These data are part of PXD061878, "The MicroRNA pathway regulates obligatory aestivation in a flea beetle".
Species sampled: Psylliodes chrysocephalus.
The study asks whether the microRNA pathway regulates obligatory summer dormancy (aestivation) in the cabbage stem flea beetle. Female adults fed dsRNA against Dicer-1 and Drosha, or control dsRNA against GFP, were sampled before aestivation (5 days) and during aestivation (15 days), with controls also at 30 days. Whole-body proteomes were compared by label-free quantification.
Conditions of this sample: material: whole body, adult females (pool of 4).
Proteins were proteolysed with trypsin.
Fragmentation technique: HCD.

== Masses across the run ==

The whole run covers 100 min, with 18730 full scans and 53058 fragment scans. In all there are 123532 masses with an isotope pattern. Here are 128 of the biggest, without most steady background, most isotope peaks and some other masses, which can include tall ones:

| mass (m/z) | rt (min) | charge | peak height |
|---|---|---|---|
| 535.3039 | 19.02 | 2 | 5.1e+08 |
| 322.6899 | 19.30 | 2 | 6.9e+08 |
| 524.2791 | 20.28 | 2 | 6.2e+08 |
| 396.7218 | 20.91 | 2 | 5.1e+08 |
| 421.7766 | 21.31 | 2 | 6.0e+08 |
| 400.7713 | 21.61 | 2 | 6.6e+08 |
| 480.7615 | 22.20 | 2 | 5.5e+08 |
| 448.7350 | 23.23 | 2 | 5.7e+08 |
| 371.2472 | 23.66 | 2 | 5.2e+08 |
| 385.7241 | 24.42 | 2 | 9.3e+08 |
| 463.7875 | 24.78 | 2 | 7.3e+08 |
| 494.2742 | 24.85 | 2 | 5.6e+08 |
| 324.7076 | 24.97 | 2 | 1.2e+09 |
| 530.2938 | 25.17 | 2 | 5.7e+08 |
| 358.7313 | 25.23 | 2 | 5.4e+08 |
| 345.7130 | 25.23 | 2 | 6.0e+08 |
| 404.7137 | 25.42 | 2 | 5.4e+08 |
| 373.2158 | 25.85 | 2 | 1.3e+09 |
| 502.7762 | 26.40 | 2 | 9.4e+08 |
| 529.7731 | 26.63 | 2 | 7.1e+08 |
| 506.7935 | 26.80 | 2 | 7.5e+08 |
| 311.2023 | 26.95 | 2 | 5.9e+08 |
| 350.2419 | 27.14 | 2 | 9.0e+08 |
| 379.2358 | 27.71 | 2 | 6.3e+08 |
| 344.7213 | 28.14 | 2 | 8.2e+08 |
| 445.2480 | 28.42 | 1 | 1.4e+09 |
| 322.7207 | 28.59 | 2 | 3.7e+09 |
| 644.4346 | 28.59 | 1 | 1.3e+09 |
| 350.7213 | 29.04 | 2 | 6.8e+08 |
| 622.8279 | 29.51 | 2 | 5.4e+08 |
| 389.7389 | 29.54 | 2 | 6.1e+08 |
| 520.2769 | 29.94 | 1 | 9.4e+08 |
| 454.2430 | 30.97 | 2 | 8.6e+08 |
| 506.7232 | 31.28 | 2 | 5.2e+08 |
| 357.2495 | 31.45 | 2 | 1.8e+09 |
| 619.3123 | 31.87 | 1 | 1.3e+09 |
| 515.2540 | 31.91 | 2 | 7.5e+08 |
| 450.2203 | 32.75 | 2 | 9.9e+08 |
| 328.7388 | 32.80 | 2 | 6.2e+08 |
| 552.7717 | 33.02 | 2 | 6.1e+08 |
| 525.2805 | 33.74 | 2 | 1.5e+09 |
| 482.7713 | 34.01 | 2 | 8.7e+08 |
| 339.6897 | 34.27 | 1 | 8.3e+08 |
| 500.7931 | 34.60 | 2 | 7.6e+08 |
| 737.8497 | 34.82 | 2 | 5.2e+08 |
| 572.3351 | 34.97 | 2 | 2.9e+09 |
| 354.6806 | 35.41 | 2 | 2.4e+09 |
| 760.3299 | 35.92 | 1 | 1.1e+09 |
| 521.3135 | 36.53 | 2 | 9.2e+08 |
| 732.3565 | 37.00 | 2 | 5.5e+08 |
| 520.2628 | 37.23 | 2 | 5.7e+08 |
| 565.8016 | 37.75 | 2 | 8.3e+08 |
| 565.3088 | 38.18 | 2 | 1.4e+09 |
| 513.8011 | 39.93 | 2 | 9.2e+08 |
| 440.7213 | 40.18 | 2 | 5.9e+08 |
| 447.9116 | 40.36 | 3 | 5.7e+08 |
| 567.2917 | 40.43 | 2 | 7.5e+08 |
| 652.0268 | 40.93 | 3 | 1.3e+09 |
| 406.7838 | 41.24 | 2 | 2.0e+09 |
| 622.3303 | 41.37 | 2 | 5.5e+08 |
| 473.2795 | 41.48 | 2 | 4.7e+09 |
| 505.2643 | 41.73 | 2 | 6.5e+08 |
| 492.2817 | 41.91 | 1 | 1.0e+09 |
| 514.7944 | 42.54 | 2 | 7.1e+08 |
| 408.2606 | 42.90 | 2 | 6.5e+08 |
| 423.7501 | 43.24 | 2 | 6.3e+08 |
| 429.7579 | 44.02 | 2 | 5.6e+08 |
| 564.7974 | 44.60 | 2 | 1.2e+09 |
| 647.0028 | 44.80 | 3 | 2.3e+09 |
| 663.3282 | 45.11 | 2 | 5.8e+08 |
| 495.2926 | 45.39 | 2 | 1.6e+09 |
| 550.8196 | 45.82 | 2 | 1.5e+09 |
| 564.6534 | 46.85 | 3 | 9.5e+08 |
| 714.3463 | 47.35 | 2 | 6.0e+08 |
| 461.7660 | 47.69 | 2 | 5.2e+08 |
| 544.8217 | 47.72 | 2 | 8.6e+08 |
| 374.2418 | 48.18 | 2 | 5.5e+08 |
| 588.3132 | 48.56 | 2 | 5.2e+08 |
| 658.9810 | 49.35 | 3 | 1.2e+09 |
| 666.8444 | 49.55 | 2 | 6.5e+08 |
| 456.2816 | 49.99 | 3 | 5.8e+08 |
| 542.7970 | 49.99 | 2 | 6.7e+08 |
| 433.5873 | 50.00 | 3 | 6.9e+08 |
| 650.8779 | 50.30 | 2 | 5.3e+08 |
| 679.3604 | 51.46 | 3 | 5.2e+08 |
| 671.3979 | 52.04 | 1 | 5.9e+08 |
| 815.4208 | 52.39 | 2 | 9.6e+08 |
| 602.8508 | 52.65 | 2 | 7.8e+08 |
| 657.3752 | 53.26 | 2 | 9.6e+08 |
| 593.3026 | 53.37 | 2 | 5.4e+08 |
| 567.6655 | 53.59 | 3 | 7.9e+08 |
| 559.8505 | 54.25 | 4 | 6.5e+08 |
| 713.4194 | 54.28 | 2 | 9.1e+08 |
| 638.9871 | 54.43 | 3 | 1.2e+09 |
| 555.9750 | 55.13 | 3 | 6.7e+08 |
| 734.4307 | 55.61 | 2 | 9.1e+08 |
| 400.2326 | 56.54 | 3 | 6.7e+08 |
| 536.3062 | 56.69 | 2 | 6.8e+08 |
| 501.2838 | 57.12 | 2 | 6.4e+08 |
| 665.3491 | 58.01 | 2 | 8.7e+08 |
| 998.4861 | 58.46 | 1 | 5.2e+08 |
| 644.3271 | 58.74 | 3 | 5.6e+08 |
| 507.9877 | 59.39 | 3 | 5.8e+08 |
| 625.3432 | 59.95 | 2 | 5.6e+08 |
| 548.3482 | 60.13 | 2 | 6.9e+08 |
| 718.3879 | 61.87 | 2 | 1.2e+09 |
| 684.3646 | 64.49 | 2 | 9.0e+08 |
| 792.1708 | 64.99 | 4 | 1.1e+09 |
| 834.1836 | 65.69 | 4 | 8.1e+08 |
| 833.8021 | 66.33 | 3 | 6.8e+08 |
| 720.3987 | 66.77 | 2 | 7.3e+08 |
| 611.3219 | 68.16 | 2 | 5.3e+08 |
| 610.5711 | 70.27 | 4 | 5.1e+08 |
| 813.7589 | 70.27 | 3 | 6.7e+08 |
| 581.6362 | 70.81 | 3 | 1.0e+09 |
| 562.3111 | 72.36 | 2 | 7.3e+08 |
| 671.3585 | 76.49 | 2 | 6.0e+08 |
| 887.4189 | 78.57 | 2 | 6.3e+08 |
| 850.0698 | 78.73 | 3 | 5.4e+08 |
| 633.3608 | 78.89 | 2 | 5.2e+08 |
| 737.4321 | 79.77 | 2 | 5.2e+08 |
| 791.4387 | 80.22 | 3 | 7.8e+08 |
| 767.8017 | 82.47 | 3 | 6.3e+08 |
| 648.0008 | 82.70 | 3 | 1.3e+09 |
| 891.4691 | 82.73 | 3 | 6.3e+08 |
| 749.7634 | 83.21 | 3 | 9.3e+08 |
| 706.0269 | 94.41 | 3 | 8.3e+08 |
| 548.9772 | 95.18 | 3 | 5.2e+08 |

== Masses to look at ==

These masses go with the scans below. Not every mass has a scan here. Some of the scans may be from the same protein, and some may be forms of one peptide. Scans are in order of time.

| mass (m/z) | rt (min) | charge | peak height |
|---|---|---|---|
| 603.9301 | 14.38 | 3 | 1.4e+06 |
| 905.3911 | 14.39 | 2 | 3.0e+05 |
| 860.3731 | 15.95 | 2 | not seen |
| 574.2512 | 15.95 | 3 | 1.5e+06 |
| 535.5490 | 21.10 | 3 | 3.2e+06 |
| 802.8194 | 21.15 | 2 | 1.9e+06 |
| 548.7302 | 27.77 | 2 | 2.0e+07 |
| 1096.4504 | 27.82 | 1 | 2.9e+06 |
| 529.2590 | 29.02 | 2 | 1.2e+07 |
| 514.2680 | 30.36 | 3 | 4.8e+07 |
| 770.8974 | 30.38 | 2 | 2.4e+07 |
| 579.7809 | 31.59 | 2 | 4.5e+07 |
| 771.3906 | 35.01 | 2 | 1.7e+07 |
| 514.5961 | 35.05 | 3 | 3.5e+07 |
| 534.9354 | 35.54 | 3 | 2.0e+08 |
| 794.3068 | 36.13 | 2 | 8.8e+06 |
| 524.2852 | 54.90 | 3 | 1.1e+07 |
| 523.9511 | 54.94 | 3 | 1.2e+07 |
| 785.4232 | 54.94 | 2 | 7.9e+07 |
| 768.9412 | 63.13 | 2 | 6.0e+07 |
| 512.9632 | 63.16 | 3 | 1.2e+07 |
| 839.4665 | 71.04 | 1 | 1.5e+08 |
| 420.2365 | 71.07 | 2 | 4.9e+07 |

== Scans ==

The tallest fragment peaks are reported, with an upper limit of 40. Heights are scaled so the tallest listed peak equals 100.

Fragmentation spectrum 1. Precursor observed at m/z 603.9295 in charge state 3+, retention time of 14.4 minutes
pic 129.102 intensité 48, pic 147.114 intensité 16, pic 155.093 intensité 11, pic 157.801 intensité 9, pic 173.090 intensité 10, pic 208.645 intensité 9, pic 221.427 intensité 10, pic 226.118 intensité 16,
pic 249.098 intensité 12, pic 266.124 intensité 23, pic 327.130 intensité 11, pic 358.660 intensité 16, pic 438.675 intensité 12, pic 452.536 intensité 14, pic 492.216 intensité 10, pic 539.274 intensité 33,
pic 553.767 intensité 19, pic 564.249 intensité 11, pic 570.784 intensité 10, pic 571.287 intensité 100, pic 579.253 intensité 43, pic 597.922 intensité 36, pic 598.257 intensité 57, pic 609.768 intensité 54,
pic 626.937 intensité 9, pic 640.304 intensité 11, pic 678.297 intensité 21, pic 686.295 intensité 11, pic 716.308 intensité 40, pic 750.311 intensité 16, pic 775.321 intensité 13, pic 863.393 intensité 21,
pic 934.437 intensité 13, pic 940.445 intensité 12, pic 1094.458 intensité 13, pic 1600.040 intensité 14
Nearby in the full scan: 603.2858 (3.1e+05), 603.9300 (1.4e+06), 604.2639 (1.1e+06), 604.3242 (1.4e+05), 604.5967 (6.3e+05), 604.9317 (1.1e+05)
Peak annotations: y1 +K at 147.114 | y4 +AC(cam)N at 492.216 | y5 +S at 579.253 | y6 +H at 716.308 | y6²⁺ at 358.660 | y7²⁺ +C(cam) at 438.675 | y11²⁺ at 609.768 | y12²⁺ +H at 678.297 | b3 +(pyro)-QNT at 327.130 | b7 at 750.311 | b8 +I at 863.393 | b9 +A at 934.437 | b10 +C(cam) at 1094.458 | b14²⁺ at 775.321 | y1-H2O at 129.102 | b13-H2O²⁺ at 686.295 | prec-H2O³⁺ at 597.922 | prec-NH3³⁺ at 598.257 | internal-QH at 266.124
Candidates:
1. (pyro)-QNTQHGTIAC(cam)HSAC(cam)NK (prob. 99%)

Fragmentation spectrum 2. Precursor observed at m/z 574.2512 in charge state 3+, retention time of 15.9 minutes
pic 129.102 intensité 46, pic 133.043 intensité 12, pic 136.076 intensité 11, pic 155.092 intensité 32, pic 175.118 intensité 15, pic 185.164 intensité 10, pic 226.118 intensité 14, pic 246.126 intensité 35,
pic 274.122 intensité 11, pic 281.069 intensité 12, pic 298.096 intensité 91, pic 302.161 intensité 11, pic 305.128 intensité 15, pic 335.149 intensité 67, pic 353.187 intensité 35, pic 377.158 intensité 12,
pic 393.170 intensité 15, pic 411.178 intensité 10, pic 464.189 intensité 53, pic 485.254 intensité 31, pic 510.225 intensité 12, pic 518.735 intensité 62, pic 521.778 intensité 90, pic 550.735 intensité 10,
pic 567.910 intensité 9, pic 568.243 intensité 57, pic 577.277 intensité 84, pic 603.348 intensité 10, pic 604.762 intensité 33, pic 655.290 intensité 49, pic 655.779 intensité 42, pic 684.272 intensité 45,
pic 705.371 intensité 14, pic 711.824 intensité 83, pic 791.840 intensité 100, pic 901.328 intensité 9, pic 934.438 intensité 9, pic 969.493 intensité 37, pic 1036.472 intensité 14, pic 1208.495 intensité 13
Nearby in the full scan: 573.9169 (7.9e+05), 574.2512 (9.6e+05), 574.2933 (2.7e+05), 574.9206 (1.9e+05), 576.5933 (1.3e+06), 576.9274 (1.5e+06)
Peak annotations: y1 +R at 175.118 | y2 +C(cam) at 335.149 | y3 +E at 464.189 | y4 +L at 577.277 | y5 +K at 705.371 | y5²⁺ at 353.187 | y8 +C(cam)GN at 1036.472 | y8²⁺ at 518.735 | y10 +GD at 1208.495 | y10²⁺ at 604.762 | y11²⁺ +T at 655.290 | y12²⁺ +L at 711.824 | y13²⁺ +C(cam) at 791.840 | b2 +HC(cam) at 298.096 | b3 +L at 411.178 | b6 +TGD at 684.272 | b8 +C(cam)G at 901.328 | y8-NH3²⁺ at 510.225 | b3-H2O at 393.170 | prec-H2O³⁺ at 567.910 | prec-NH3³⁺ at 568.243 | internal-C(cam)L-CO at 246.126 | internal-C(cam)L at 274.122 | immonium C(cam) at 133.043
Candidates:
1. HC(cam)LTGDC(cam)GNKLEC(cam)R selected as M+1 (prob. 99%)

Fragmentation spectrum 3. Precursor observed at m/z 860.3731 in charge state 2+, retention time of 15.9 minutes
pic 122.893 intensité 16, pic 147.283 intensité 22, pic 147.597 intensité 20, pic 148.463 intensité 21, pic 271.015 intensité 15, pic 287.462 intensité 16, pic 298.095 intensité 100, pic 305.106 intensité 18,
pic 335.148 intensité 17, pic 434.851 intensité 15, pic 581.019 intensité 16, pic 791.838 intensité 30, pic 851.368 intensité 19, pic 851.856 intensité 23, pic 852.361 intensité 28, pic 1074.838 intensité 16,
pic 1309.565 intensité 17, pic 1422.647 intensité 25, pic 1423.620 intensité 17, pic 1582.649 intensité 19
Peak annotations: y2 +C(cam)R at 335.148 | y11 at 1309.565 | y12 +L at 1422.647 | y13 +C(cam) at 1582.649 | y13²⁺ at 791.838 | b2 +HC(cam) at 298.095 | prec-H2O²⁺ at 851.368 | prec-NH3²⁺ at 851.856 | prec-NH3²⁺+i at 852.361
Candidates:
1. HC(cam)LTGDC(cam)GNKLEC(cam)R (prob. 85%)

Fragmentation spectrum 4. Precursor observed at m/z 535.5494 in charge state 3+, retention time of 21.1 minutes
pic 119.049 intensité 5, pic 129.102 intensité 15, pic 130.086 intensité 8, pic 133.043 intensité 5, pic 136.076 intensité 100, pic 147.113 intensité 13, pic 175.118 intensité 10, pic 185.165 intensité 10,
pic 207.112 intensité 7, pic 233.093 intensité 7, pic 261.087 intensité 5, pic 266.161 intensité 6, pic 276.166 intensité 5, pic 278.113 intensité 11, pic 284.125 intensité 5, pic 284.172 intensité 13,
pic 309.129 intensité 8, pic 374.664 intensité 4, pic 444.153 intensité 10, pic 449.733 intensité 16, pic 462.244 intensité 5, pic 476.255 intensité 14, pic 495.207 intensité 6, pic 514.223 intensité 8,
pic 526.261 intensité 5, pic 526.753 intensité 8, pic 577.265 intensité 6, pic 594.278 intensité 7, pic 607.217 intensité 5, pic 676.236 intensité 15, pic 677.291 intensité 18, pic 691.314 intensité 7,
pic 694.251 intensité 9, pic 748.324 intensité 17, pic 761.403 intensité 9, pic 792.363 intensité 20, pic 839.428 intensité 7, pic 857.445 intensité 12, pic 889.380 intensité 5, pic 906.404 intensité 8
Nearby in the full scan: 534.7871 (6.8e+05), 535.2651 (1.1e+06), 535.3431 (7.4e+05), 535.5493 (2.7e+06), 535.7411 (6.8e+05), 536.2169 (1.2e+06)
Peak annotations: y1 +K at 147.113 | y2 +H at 284.172 | y4 +DD at 514.223 | y5 +Y at 677.291 | y6 +A at 748.324 | y6²⁺ at 374.664 | b4 at 444.153 | b5 +Y at 607.217 | b6 +S at 694.251 | y1-H2O at 129.102 | y1-NH3 at 130.086 | y2-H2O at 266.161 | b6-H2O at 676.236 | a1 at 133.043 | internal-PDA at 284.125 | immonium Y at 136.076
Candidates:
1. C(cam)PDAYSYAYDDHK (prob. 99%)

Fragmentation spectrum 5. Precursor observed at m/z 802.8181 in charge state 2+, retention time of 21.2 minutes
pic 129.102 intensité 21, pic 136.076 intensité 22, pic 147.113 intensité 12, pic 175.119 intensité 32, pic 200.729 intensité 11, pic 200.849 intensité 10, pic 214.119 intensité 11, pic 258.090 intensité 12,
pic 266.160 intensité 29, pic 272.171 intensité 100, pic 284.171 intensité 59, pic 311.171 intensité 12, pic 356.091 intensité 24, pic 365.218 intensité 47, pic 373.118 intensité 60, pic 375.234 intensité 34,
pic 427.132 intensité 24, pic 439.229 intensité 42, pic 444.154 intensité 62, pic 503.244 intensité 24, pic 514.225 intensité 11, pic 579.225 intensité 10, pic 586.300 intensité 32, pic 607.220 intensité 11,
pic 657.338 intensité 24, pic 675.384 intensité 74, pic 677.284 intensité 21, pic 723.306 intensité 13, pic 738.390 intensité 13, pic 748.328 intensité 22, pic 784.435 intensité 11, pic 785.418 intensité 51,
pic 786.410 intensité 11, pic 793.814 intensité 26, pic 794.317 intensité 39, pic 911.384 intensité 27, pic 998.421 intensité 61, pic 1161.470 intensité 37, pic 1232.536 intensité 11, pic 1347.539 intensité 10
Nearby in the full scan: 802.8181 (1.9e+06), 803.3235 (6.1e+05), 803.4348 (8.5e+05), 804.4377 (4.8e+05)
Same neutral mass as scan 4, at another charge and at about the same time. Recurring here: scan 4's b4, b5, y1, y2, y4, y5 and y6.
Peak annotations: y1 +K at 147.113 | y2 +H at 284.171 | y4 +DD at 514.225 | y5 +Y at 677.284 | y6 +A at 748.328 | y7 +Y at 911.384 | y8 +S at 998.421 | y9 +Y at 1161.470 | y10 +A at 1232.536 | y11 +D at 1347.539 | b2 +C(cam)P at 258.090 | b3 +D at 373.118 | b4 +A at 444.154 | b5 +Y at 607.220 | y1-H2O at 129.102 | y2-H2O at 266.160 | a5 at 579.225 | prec-H2O²⁺ at 793.814 | prec-NH3²⁺ at 794.317 | immonium Y at 136.076
Candidates:
1. C(cam)PDAYSYAYDDHK (prob. 99%)

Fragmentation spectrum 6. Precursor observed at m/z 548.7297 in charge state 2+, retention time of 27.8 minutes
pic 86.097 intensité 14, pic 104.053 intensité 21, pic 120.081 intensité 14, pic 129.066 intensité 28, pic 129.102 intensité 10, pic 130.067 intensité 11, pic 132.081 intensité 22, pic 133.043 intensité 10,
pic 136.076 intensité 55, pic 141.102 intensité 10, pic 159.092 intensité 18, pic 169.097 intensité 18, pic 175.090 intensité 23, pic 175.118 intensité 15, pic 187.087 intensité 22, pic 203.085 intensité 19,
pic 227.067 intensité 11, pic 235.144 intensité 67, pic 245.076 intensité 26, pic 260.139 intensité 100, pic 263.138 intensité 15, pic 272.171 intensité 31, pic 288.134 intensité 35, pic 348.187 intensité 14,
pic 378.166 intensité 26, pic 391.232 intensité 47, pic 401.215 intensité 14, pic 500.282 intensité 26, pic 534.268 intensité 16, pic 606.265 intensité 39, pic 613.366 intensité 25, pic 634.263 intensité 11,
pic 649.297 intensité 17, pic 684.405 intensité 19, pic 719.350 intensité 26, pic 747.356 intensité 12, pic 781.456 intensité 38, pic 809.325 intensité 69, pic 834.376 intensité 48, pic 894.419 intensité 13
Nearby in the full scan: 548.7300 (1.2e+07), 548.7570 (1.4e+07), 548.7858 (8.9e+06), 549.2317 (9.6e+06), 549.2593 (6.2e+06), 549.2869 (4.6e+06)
Peak annotations: y3 +NSK at 348.187 | y4 +W at 534.268 | y5 +D at 649.297 | y6 +C(cam) at 809.325 | b2 +TW at 288.134 | y1-H2O at 129.102 | a2 at 260.139 | immonium C(cam) at 133.043 | immonium W at 159.092
Candidates:
1. TWC(cam)DWNSK (prob. 99%)

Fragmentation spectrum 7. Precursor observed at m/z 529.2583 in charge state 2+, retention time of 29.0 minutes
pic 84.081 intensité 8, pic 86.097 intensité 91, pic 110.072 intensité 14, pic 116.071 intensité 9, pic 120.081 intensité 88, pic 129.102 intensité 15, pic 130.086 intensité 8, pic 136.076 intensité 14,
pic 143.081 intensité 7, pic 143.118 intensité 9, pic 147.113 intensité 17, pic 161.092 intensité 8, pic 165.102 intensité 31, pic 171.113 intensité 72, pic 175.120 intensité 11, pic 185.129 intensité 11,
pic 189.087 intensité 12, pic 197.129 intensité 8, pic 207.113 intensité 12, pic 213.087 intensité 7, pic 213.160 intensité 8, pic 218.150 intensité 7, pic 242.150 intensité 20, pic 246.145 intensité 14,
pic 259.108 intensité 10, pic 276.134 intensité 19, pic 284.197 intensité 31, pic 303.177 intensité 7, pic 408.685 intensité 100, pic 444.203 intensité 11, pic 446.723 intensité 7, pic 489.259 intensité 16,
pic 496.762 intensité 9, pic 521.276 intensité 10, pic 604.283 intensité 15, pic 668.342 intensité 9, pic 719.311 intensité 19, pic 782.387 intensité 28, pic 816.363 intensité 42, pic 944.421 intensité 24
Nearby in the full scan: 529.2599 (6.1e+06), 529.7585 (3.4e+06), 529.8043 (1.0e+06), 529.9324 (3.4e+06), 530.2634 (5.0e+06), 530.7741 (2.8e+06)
Peak annotations: y1 +R at 175.120 | y3 +AG at 303.177 | y4 +W at 489.259 | y5 +D at 604.283 | y6 +D at 719.311 | y7 +P at 816.363 | y7²⁺ at 408.685 | y8²⁺ +A at 444.203 | y9 +G at 944.421 | b2 +IG at 171.113 | b3 +A at 242.150 | a2 at 143.118 | internal-PD at 213.087 | immonium L/I at 86.097
Candidates:
1. IGAPDDWAGR (prob. 99%)

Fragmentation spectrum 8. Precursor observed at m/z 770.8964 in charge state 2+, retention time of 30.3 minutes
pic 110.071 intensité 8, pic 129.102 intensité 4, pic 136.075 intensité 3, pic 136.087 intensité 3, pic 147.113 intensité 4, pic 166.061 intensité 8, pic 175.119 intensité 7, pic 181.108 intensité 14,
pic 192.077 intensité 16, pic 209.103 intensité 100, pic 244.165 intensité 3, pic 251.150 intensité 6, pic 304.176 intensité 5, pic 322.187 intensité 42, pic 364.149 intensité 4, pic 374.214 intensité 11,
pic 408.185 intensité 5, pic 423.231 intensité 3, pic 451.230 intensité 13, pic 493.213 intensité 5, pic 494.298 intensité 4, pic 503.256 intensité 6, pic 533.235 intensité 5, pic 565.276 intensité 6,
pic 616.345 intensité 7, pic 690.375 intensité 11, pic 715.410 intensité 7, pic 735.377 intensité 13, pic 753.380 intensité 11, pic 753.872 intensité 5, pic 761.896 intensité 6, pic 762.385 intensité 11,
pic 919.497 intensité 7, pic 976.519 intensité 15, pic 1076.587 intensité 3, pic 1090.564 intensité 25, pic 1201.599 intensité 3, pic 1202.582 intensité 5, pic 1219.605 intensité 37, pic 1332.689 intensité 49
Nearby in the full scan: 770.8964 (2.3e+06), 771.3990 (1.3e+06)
Peak annotations: y1 +R at 175.119 | y4 +AGA at 374.214 | y5 +E at 503.256 | y6 +L at 616.345 | y7 +V at 715.410 | y9 +GF at 919.497 | y10 +G at 976.519 | y11 +N at 1090.564 | y12 +E at 1219.605 | y13 +L at 1332.689 | y14²⁺ +H at 735.377 | b2 +AH at 209.103 | b3 +L at 322.187 | b4 +E at 451.230 | b5 +N at 565.276 | y8-NH3²⁺ at 423.231 | y12-H2O at 1201.599 | y12-NH3 at 1202.582 | b3-H2O at 304.176 | a2 at 181.108 | prec-H2O²⁺ at 761.896 | prec-NH3²⁺ at 762.385 | internal-HL at 251.150 | immonium H at 110.071
Candidates:
1. AHLENGGFVLEAGAR (prob. 99%)

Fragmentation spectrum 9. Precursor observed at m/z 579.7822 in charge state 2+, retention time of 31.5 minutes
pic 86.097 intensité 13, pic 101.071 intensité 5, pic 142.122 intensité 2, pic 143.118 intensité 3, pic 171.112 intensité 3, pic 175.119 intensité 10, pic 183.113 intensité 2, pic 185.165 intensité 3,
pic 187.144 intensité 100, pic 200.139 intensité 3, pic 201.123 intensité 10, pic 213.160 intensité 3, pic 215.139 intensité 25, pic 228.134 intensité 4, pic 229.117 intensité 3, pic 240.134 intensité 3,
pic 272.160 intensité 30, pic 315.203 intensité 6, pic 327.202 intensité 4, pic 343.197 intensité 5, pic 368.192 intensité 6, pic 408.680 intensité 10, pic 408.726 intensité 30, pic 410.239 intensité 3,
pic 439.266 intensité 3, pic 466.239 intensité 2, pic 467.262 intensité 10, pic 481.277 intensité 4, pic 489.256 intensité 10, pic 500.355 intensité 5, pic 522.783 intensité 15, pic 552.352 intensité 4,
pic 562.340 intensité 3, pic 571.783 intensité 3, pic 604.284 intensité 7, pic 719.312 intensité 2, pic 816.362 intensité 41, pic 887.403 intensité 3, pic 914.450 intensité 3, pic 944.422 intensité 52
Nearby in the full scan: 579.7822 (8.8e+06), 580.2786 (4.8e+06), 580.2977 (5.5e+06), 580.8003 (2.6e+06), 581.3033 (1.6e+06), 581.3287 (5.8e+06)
Against scan 7, this peptide measures about 101.05 Da heavier. Recurring here: scan 7's y1, y4, y5, y6, y7 and y9. Shifted by that mass: that scan's b2 to 272.160 (b3 here), b3 to 343.197 (b4 here).
Peak annotations: y1 +R at 175.119 | y4 +WAG at 489.256 | y5 +D at 604.284 | y6 +D at 719.312 | y7 +P at 816.362 | y8 +A at 887.403 | y9 +G at 944.422 | b2 +TI at 215.139 | b3 +G at 272.160 | b4 +A at 343.197 | a2 at 187.144 | a4 at 315.203 | internal-IG-CO at 143.118 | internal-IG at 171.112 | immonium L/I at 86.097
Candidates:
1. TIGAPDDWAGR (prob. 99%)

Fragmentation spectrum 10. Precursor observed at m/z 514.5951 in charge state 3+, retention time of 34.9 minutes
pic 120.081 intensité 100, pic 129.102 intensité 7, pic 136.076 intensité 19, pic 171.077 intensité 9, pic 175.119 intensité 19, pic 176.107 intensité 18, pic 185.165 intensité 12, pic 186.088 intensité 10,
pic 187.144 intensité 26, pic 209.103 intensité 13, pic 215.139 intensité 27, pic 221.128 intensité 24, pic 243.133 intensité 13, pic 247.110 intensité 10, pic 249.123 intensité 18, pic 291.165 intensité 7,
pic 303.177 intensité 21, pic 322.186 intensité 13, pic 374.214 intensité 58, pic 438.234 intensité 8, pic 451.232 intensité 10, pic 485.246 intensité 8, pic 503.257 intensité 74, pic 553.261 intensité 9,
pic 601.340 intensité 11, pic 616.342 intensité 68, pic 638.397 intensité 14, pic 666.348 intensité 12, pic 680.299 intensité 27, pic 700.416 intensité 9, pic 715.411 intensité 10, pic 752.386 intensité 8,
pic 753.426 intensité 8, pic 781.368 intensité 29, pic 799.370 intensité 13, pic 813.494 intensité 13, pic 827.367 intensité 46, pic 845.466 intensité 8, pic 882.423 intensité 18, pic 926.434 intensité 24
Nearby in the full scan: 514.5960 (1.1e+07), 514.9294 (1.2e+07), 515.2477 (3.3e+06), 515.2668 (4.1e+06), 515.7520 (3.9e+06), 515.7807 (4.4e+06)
Compared with scan 8, the neutral mass is about 0.99 Da heavier. The peaks in common include that scan's b2, b3, b4, y1, y4, y5, y6 and y7.
Peak annotations: y1 +R at 175.119 | y3 +GA at 303.177 | y4 +A at 374.214 | y5 +E at 503.257 | y6 +L at 616.342 | y7 +V at 715.411 | b2 +AH at 209.103 | b3 +L at 322.186 | b4 +E at 451.232 | b7 +N(deam)GG at 680.299 | b8 +F at 827.367 | b9 +V at 926.434 | y5-H2O at 485.246 | a8 at 799.370 | internal-LE-CO at 215.139 | internal-LE at 243.133 | immonium F at 120.081
Candidates:
1. AHLEN(deam)GGFVLEAGAR (prob. 95%)

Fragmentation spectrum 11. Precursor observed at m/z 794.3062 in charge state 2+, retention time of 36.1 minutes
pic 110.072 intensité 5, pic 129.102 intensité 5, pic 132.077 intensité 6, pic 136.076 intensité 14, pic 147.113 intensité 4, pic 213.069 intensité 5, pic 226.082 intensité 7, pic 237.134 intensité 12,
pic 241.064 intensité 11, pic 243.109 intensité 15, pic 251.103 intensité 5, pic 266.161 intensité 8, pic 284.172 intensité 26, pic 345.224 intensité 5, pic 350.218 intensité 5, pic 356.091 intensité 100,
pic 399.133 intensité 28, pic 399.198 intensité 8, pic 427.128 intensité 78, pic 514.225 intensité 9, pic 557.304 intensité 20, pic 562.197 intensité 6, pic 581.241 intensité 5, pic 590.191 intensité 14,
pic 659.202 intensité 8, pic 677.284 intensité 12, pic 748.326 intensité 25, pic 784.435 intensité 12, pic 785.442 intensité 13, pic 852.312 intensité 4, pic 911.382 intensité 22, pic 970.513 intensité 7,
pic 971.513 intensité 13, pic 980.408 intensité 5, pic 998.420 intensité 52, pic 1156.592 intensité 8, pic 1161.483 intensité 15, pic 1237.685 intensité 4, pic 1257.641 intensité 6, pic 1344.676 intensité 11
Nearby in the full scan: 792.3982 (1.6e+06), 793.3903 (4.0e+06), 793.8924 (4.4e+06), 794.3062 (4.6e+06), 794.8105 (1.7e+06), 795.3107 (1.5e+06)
Relative to scan 5, the neutral mass is about 17.02 Da lighter. The peaks in common include that scan's y1, y2, y4, y5, y6, y7, y8 and y9. Shifted by that mass: scan 5's b2 to 241.064, b3 to 356.091, b4 to 427.128, b5 to 590.191.
Peak annotations: y1 +K at 147.113 | y2 +H at 284.172 | y3 +D at 399.198 | y4 +D at 514.225 | y5 +Y at 677.284 | y6 +A at 748.326 | y7 +Y at 911.382 | y8 +S at 998.420 | y9 +Y at 1161.483 | y9²⁺ at 581.241 | b2 +C(pyrocam)P at 241.064 | b3 +D at 356.091 | b4 +A at 427.128 | b5 +Y at 590.191 | y1-H2O at 129.102 | y2-H2O at 266.161 | y8-H2O at 980.408 | a2 at 213.069 | a4 at 399.133 | a5 at 562.197 | internal-YS at 251.103 | immonium H at 110.072 | immonium Y at 136.076
Candidates:
1. C(pyrocam)PDAYSYAYDDHK (prob. 75%)

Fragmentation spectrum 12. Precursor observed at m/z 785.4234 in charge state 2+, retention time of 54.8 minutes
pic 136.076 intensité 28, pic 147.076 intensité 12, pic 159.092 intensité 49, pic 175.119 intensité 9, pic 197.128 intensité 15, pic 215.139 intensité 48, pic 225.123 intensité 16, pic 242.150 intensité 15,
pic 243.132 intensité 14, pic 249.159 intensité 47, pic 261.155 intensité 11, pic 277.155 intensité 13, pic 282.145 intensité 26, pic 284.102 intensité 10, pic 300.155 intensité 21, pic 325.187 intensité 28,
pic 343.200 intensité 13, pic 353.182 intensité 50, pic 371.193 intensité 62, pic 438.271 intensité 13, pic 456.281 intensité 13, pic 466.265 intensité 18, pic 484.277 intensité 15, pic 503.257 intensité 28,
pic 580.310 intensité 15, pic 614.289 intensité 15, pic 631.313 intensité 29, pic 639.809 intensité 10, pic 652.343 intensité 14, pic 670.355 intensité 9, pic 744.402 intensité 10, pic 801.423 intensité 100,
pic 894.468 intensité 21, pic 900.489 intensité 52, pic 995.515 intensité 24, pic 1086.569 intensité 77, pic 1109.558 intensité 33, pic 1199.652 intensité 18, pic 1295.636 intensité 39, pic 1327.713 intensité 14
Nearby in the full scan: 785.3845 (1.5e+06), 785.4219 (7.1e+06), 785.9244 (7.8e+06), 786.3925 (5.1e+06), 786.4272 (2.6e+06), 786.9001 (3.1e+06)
Peak annotations: y2 +NK at 261.155 | y5 +GNA at 503.257 | y6 +Q at 631.313 | y7 +I at 744.402 | y8 +G at 801.423 | y9 +V at 900.489 | y10 +W at 1086.569 | y11 +I at 1199.652 | y13 +GA at 1327.713 | b2 +EI at 243.132 | b3 +G at 300.155 | b4 +A at 371.193 | b5 +I at 484.277 | b6 +W at 670.355 | y6-NH3 at 614.289 | b2-H2O at 225.123 | b3-H2O at 282.145 | b4-H2O at 353.182 | b5-H2O at 466.265 | b6-H2O at 652.343 | a2 at 215.139 | a4 at 343.200 | a5 at 456.281 | internal-IQ at 242.150 | immonium W at 159.092
Candidates:
1. EIGAIWVGIQGNANK (prob. 99%)

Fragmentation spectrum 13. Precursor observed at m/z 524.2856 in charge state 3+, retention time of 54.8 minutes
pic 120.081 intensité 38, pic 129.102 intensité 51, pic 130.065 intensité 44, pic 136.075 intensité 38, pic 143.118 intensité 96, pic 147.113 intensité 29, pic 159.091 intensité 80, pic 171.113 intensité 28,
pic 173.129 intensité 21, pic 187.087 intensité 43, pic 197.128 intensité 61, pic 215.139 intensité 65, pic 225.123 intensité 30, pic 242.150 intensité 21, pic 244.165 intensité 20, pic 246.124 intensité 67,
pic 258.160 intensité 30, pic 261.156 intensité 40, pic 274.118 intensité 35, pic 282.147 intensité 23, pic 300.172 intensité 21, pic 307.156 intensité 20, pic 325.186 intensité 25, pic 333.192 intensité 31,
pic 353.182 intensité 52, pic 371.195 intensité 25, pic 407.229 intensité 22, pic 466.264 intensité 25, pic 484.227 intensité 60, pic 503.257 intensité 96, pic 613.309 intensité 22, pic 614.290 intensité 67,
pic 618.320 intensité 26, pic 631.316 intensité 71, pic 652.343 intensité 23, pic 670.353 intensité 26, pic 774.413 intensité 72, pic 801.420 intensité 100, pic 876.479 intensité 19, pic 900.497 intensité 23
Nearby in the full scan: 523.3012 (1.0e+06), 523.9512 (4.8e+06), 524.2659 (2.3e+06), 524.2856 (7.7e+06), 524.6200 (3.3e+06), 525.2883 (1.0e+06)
Peak annotations: y1 +K at 147.113 | y2 +N at 261.156 | y5 +GNA at 503.257 | y6 +Q at 631.316 | y8 +GI at 801.420 | y9 +V at 900.497 | b4 at 371.195 | b6 +IW at 670.353 | y1-H2O at 129.102 | y6-NH3 at 614.290 | b2-H2O at 225.123 | b3-H2O at 282.147 | b4-H2O at 353.182 | b5-H2O at 466.264 | b6-H2O at 652.343 | a2 at 215.139 | internal-IG-CO at 143.118 | internal-IG at 171.113 | internal-IQ at 242.150 | internal-IW at 300.172 | immonium W at 159.091
Candidates:
1. EIGAIWVGIQGNANK selected as M+1 (prob. 99%)

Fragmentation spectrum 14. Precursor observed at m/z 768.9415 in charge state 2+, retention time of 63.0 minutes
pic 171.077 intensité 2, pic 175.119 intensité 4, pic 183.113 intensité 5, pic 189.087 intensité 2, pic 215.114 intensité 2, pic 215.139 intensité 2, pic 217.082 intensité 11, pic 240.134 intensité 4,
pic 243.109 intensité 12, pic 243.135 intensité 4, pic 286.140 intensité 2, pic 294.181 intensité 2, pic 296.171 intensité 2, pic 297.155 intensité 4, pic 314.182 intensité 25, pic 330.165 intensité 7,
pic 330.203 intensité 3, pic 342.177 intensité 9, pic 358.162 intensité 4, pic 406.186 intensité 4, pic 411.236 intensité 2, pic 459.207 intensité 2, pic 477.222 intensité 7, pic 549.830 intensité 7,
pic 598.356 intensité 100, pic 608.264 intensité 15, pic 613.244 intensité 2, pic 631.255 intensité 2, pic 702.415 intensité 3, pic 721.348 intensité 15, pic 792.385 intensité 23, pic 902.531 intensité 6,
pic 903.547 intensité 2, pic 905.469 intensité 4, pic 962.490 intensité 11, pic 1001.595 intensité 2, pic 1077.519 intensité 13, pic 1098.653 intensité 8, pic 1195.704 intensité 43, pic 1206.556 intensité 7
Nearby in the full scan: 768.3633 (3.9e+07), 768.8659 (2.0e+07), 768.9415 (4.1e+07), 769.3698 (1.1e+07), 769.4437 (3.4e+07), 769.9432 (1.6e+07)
Peak annotations: y1 +R at 175.119 | y6 at 702.415 | y8 +SL at 902.531 | y9 +V at 1001.595 | y10 +P at 1098.653 | y10²⁺ at 549.830 | y11 +P at 1195.704 | y11²⁺ at 598.356 | b4 at 243.109 | b5 +V at 342.177 | a4 at 215.114 | a5 at 314.182 | internal-IT at 215.139 | internal-EI at 243.135 | internal-VPP at 294.181
Candidates:
1. GAGGVPPVSLAEITLR (prob. 90%)

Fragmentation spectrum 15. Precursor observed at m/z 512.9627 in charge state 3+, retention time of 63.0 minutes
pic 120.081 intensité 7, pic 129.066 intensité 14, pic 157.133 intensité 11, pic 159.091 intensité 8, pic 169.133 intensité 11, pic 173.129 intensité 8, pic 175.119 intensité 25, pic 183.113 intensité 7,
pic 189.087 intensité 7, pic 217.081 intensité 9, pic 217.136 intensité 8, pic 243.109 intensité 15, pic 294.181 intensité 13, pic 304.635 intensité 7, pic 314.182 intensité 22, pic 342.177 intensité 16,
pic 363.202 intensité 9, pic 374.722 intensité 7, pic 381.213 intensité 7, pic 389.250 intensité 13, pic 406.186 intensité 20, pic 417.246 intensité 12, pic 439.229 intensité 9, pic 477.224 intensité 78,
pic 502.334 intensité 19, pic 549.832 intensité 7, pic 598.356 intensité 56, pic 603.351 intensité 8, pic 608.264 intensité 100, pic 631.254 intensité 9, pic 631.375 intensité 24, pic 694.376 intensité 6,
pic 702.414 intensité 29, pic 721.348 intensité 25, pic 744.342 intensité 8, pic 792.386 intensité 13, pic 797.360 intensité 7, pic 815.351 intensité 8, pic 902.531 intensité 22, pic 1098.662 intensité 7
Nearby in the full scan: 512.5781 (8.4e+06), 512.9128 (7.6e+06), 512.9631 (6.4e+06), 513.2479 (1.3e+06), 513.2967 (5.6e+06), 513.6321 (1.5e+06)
The same neutral mass as scan 14, in a different charge state and at about the same time. The peaks in common include that scan's b4, b5, y1, y6, y8, y10²⁺ and y11²⁺.
Peak annotations: y1 +R at 175.119 | y3 +TL at 389.250 | y4 +I at 502.334 | y5 +E at 631.375 | y6 +A at 702.414 | y8 +SL at 902.531 | y10²⁺ +PV at 549.832 | y11²⁺ +P at 598.356 | b2 +GA at 129.066 | b4 +GG at 243.109 | b5 +V at 342.177 | b6 +P at 439.229 | a5 at 314.182 | internal-VPP at 294.181 | internal-PPVS at 381.213
Candidates:
1. GAGGVPPVSLAEITLR (prob. 99%)

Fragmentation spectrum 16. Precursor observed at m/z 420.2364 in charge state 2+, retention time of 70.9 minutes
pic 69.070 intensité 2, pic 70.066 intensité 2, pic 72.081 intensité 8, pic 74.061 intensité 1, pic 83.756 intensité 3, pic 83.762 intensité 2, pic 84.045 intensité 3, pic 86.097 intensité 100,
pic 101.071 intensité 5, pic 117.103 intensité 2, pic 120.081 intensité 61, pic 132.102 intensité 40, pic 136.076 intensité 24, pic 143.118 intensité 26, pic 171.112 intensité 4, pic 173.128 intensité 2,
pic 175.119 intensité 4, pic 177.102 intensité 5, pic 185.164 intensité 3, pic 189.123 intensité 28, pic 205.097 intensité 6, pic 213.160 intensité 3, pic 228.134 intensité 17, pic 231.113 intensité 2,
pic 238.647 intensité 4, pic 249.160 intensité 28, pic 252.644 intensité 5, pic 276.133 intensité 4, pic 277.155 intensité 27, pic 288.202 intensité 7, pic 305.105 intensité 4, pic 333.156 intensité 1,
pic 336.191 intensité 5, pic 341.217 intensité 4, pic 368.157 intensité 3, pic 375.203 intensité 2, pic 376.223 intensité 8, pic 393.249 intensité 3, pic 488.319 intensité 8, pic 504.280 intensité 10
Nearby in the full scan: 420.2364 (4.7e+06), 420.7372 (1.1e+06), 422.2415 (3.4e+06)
Peak annotations: y1 +I at 132.102 | y2 +G at 189.123 | y3 +F at 336.191 | b2 +YI at 277.155 | b3 +V at 376.223 | b4 +Q at 504.280 | y2-H2O at 171.112 | a2 at 249.160 | internal-FG-CO at 177.102 | internal-IV-CO at 185.164 | internal-FG at 205.097 | internal-IV at 213.160 | internal-VQ at 228.134 | internal-QF at 276.133 | internal-QFG at 333.156 | internal-IVQ at 341.217 | internal-VQF at 375.203 | immonium V at 72.081 | immonium Q-NH3 at 84.045 | immonium L/I at 86.097 | immonium Q at 101.071 | immonium F at 120.081 | immonium Y at 136.076
Candidates:
1. YIVQFGI (prob. 95%)

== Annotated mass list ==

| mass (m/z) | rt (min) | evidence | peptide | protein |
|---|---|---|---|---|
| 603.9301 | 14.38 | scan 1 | (pyro)-QNTQHGTIAC(cam)HSAC(cam)NK | Pathogenesis-related protein 5-like (A0A9P0CP84) |
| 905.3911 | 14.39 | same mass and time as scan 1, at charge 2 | (pyro)-QNTQHGTIAC(cam)HSAC(cam)NK | Pathogenesis-related protein 5-like (A0A9P0CP84) |
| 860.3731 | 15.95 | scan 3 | HC(cam)LTGDC(cam)GNKLEC(cam)R | Pathogenesis-related protein 5-like (A0A9P0CP84) |
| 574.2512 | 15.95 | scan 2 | HC(cam)LTGDC(cam)GNKLEC(cam)R selected as M+1 | Pathogenesis-related protein 5-like (A0A9P0CP84) |
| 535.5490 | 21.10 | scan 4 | C(cam)PDAYSYAYDDHK | Pathogenesis-related protein 5-like (A0A9P0CP84) |
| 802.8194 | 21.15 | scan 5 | C(cam)PDAYSYAYDDHK | Pathogenesis-related protein 5-like (A0A9P0CP84) |
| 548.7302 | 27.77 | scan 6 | TWC(cam)DWNSK | Pathogenesis-related protein 5-like (A0A9P0CP84) |
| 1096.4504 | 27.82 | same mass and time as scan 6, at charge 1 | TWC(cam)DWNSK | Pathogenesis-related protein 5-like (A0A9P0CP84) |
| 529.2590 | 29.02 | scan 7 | IGAPDDWAGR | Pathogenesis-related protein 5-like (A0A9P0CP84) |
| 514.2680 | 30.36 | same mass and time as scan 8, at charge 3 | AHLENGGFVLEAGAR | Pathogenesis-related protein 5-like (A0A9P0CP84) |
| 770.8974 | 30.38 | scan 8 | AHLENGGFVLEAGAR | Pathogenesis-related protein 5-like (A0A9P0CP84) |
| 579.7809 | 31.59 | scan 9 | TIGAPDDWAGR | Pathogenesis-related protein 5-like (A0A9P0CP84) |
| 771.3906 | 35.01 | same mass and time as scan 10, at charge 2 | AHLEN(deam)GGFVLEAGAR | Pathogenesis-related protein 5-like (A0A9P0CP84) |
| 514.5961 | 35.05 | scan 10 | AHLEN(deam)GGFVLEAGAR | Pathogenesis-related protein 5-like (A0A9P0CP84) |
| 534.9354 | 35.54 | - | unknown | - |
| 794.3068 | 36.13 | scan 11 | C(pyrocam)PDAYSYAYDDHK (uncertain) | Pathogenesis-related protein 5-like (A0A9P0CP84), if the peptide is right |
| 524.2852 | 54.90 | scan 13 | EIGAIWVGIQGNANK selected as M+1 | Pathogenesis-related protein 5-like (A0A9P0CP84) |
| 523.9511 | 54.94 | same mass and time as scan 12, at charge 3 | EIGAIWVGIQGNANK | Pathogenesis-related protein 5-like (A0A9P0CP84) |
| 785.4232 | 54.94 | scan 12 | EIGAIWVGIQGNANK | Pathogenesis-related protein 5-like (A0A9P0CP84) |
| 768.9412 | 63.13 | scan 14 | GAGGVPPVSLAEITLR | Pathogenesis-related protein 5-like (A0A9P0CP84) |
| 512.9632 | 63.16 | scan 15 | GAGGVPPVSLAEITLR | Pathogenesis-related protein 5-like (A0A9P0CP84) |
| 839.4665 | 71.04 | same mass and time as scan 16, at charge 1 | YIVQFGI | Pathogenesis-related protein 5-like (A0A9P0CP84) |
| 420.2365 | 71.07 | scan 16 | YIVQFGI | Pathogenesis-related protein 5-like (A0A9P0CP84) |

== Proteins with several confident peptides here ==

- Scans 1, 2, 3, 4, 5, 6, 7, 8, 9, 10, 12, 13, 14, 15 and 16: 10 peptides of Pathogenesis-related protein 5-like (PSYICH_LOCUS6221, A0A9P0CP84). These scans cover residues 30-59, 61-71, 76-113, 168-183, 218-230 and 240-246 of its 246 residues. Scan 11 may belong here too.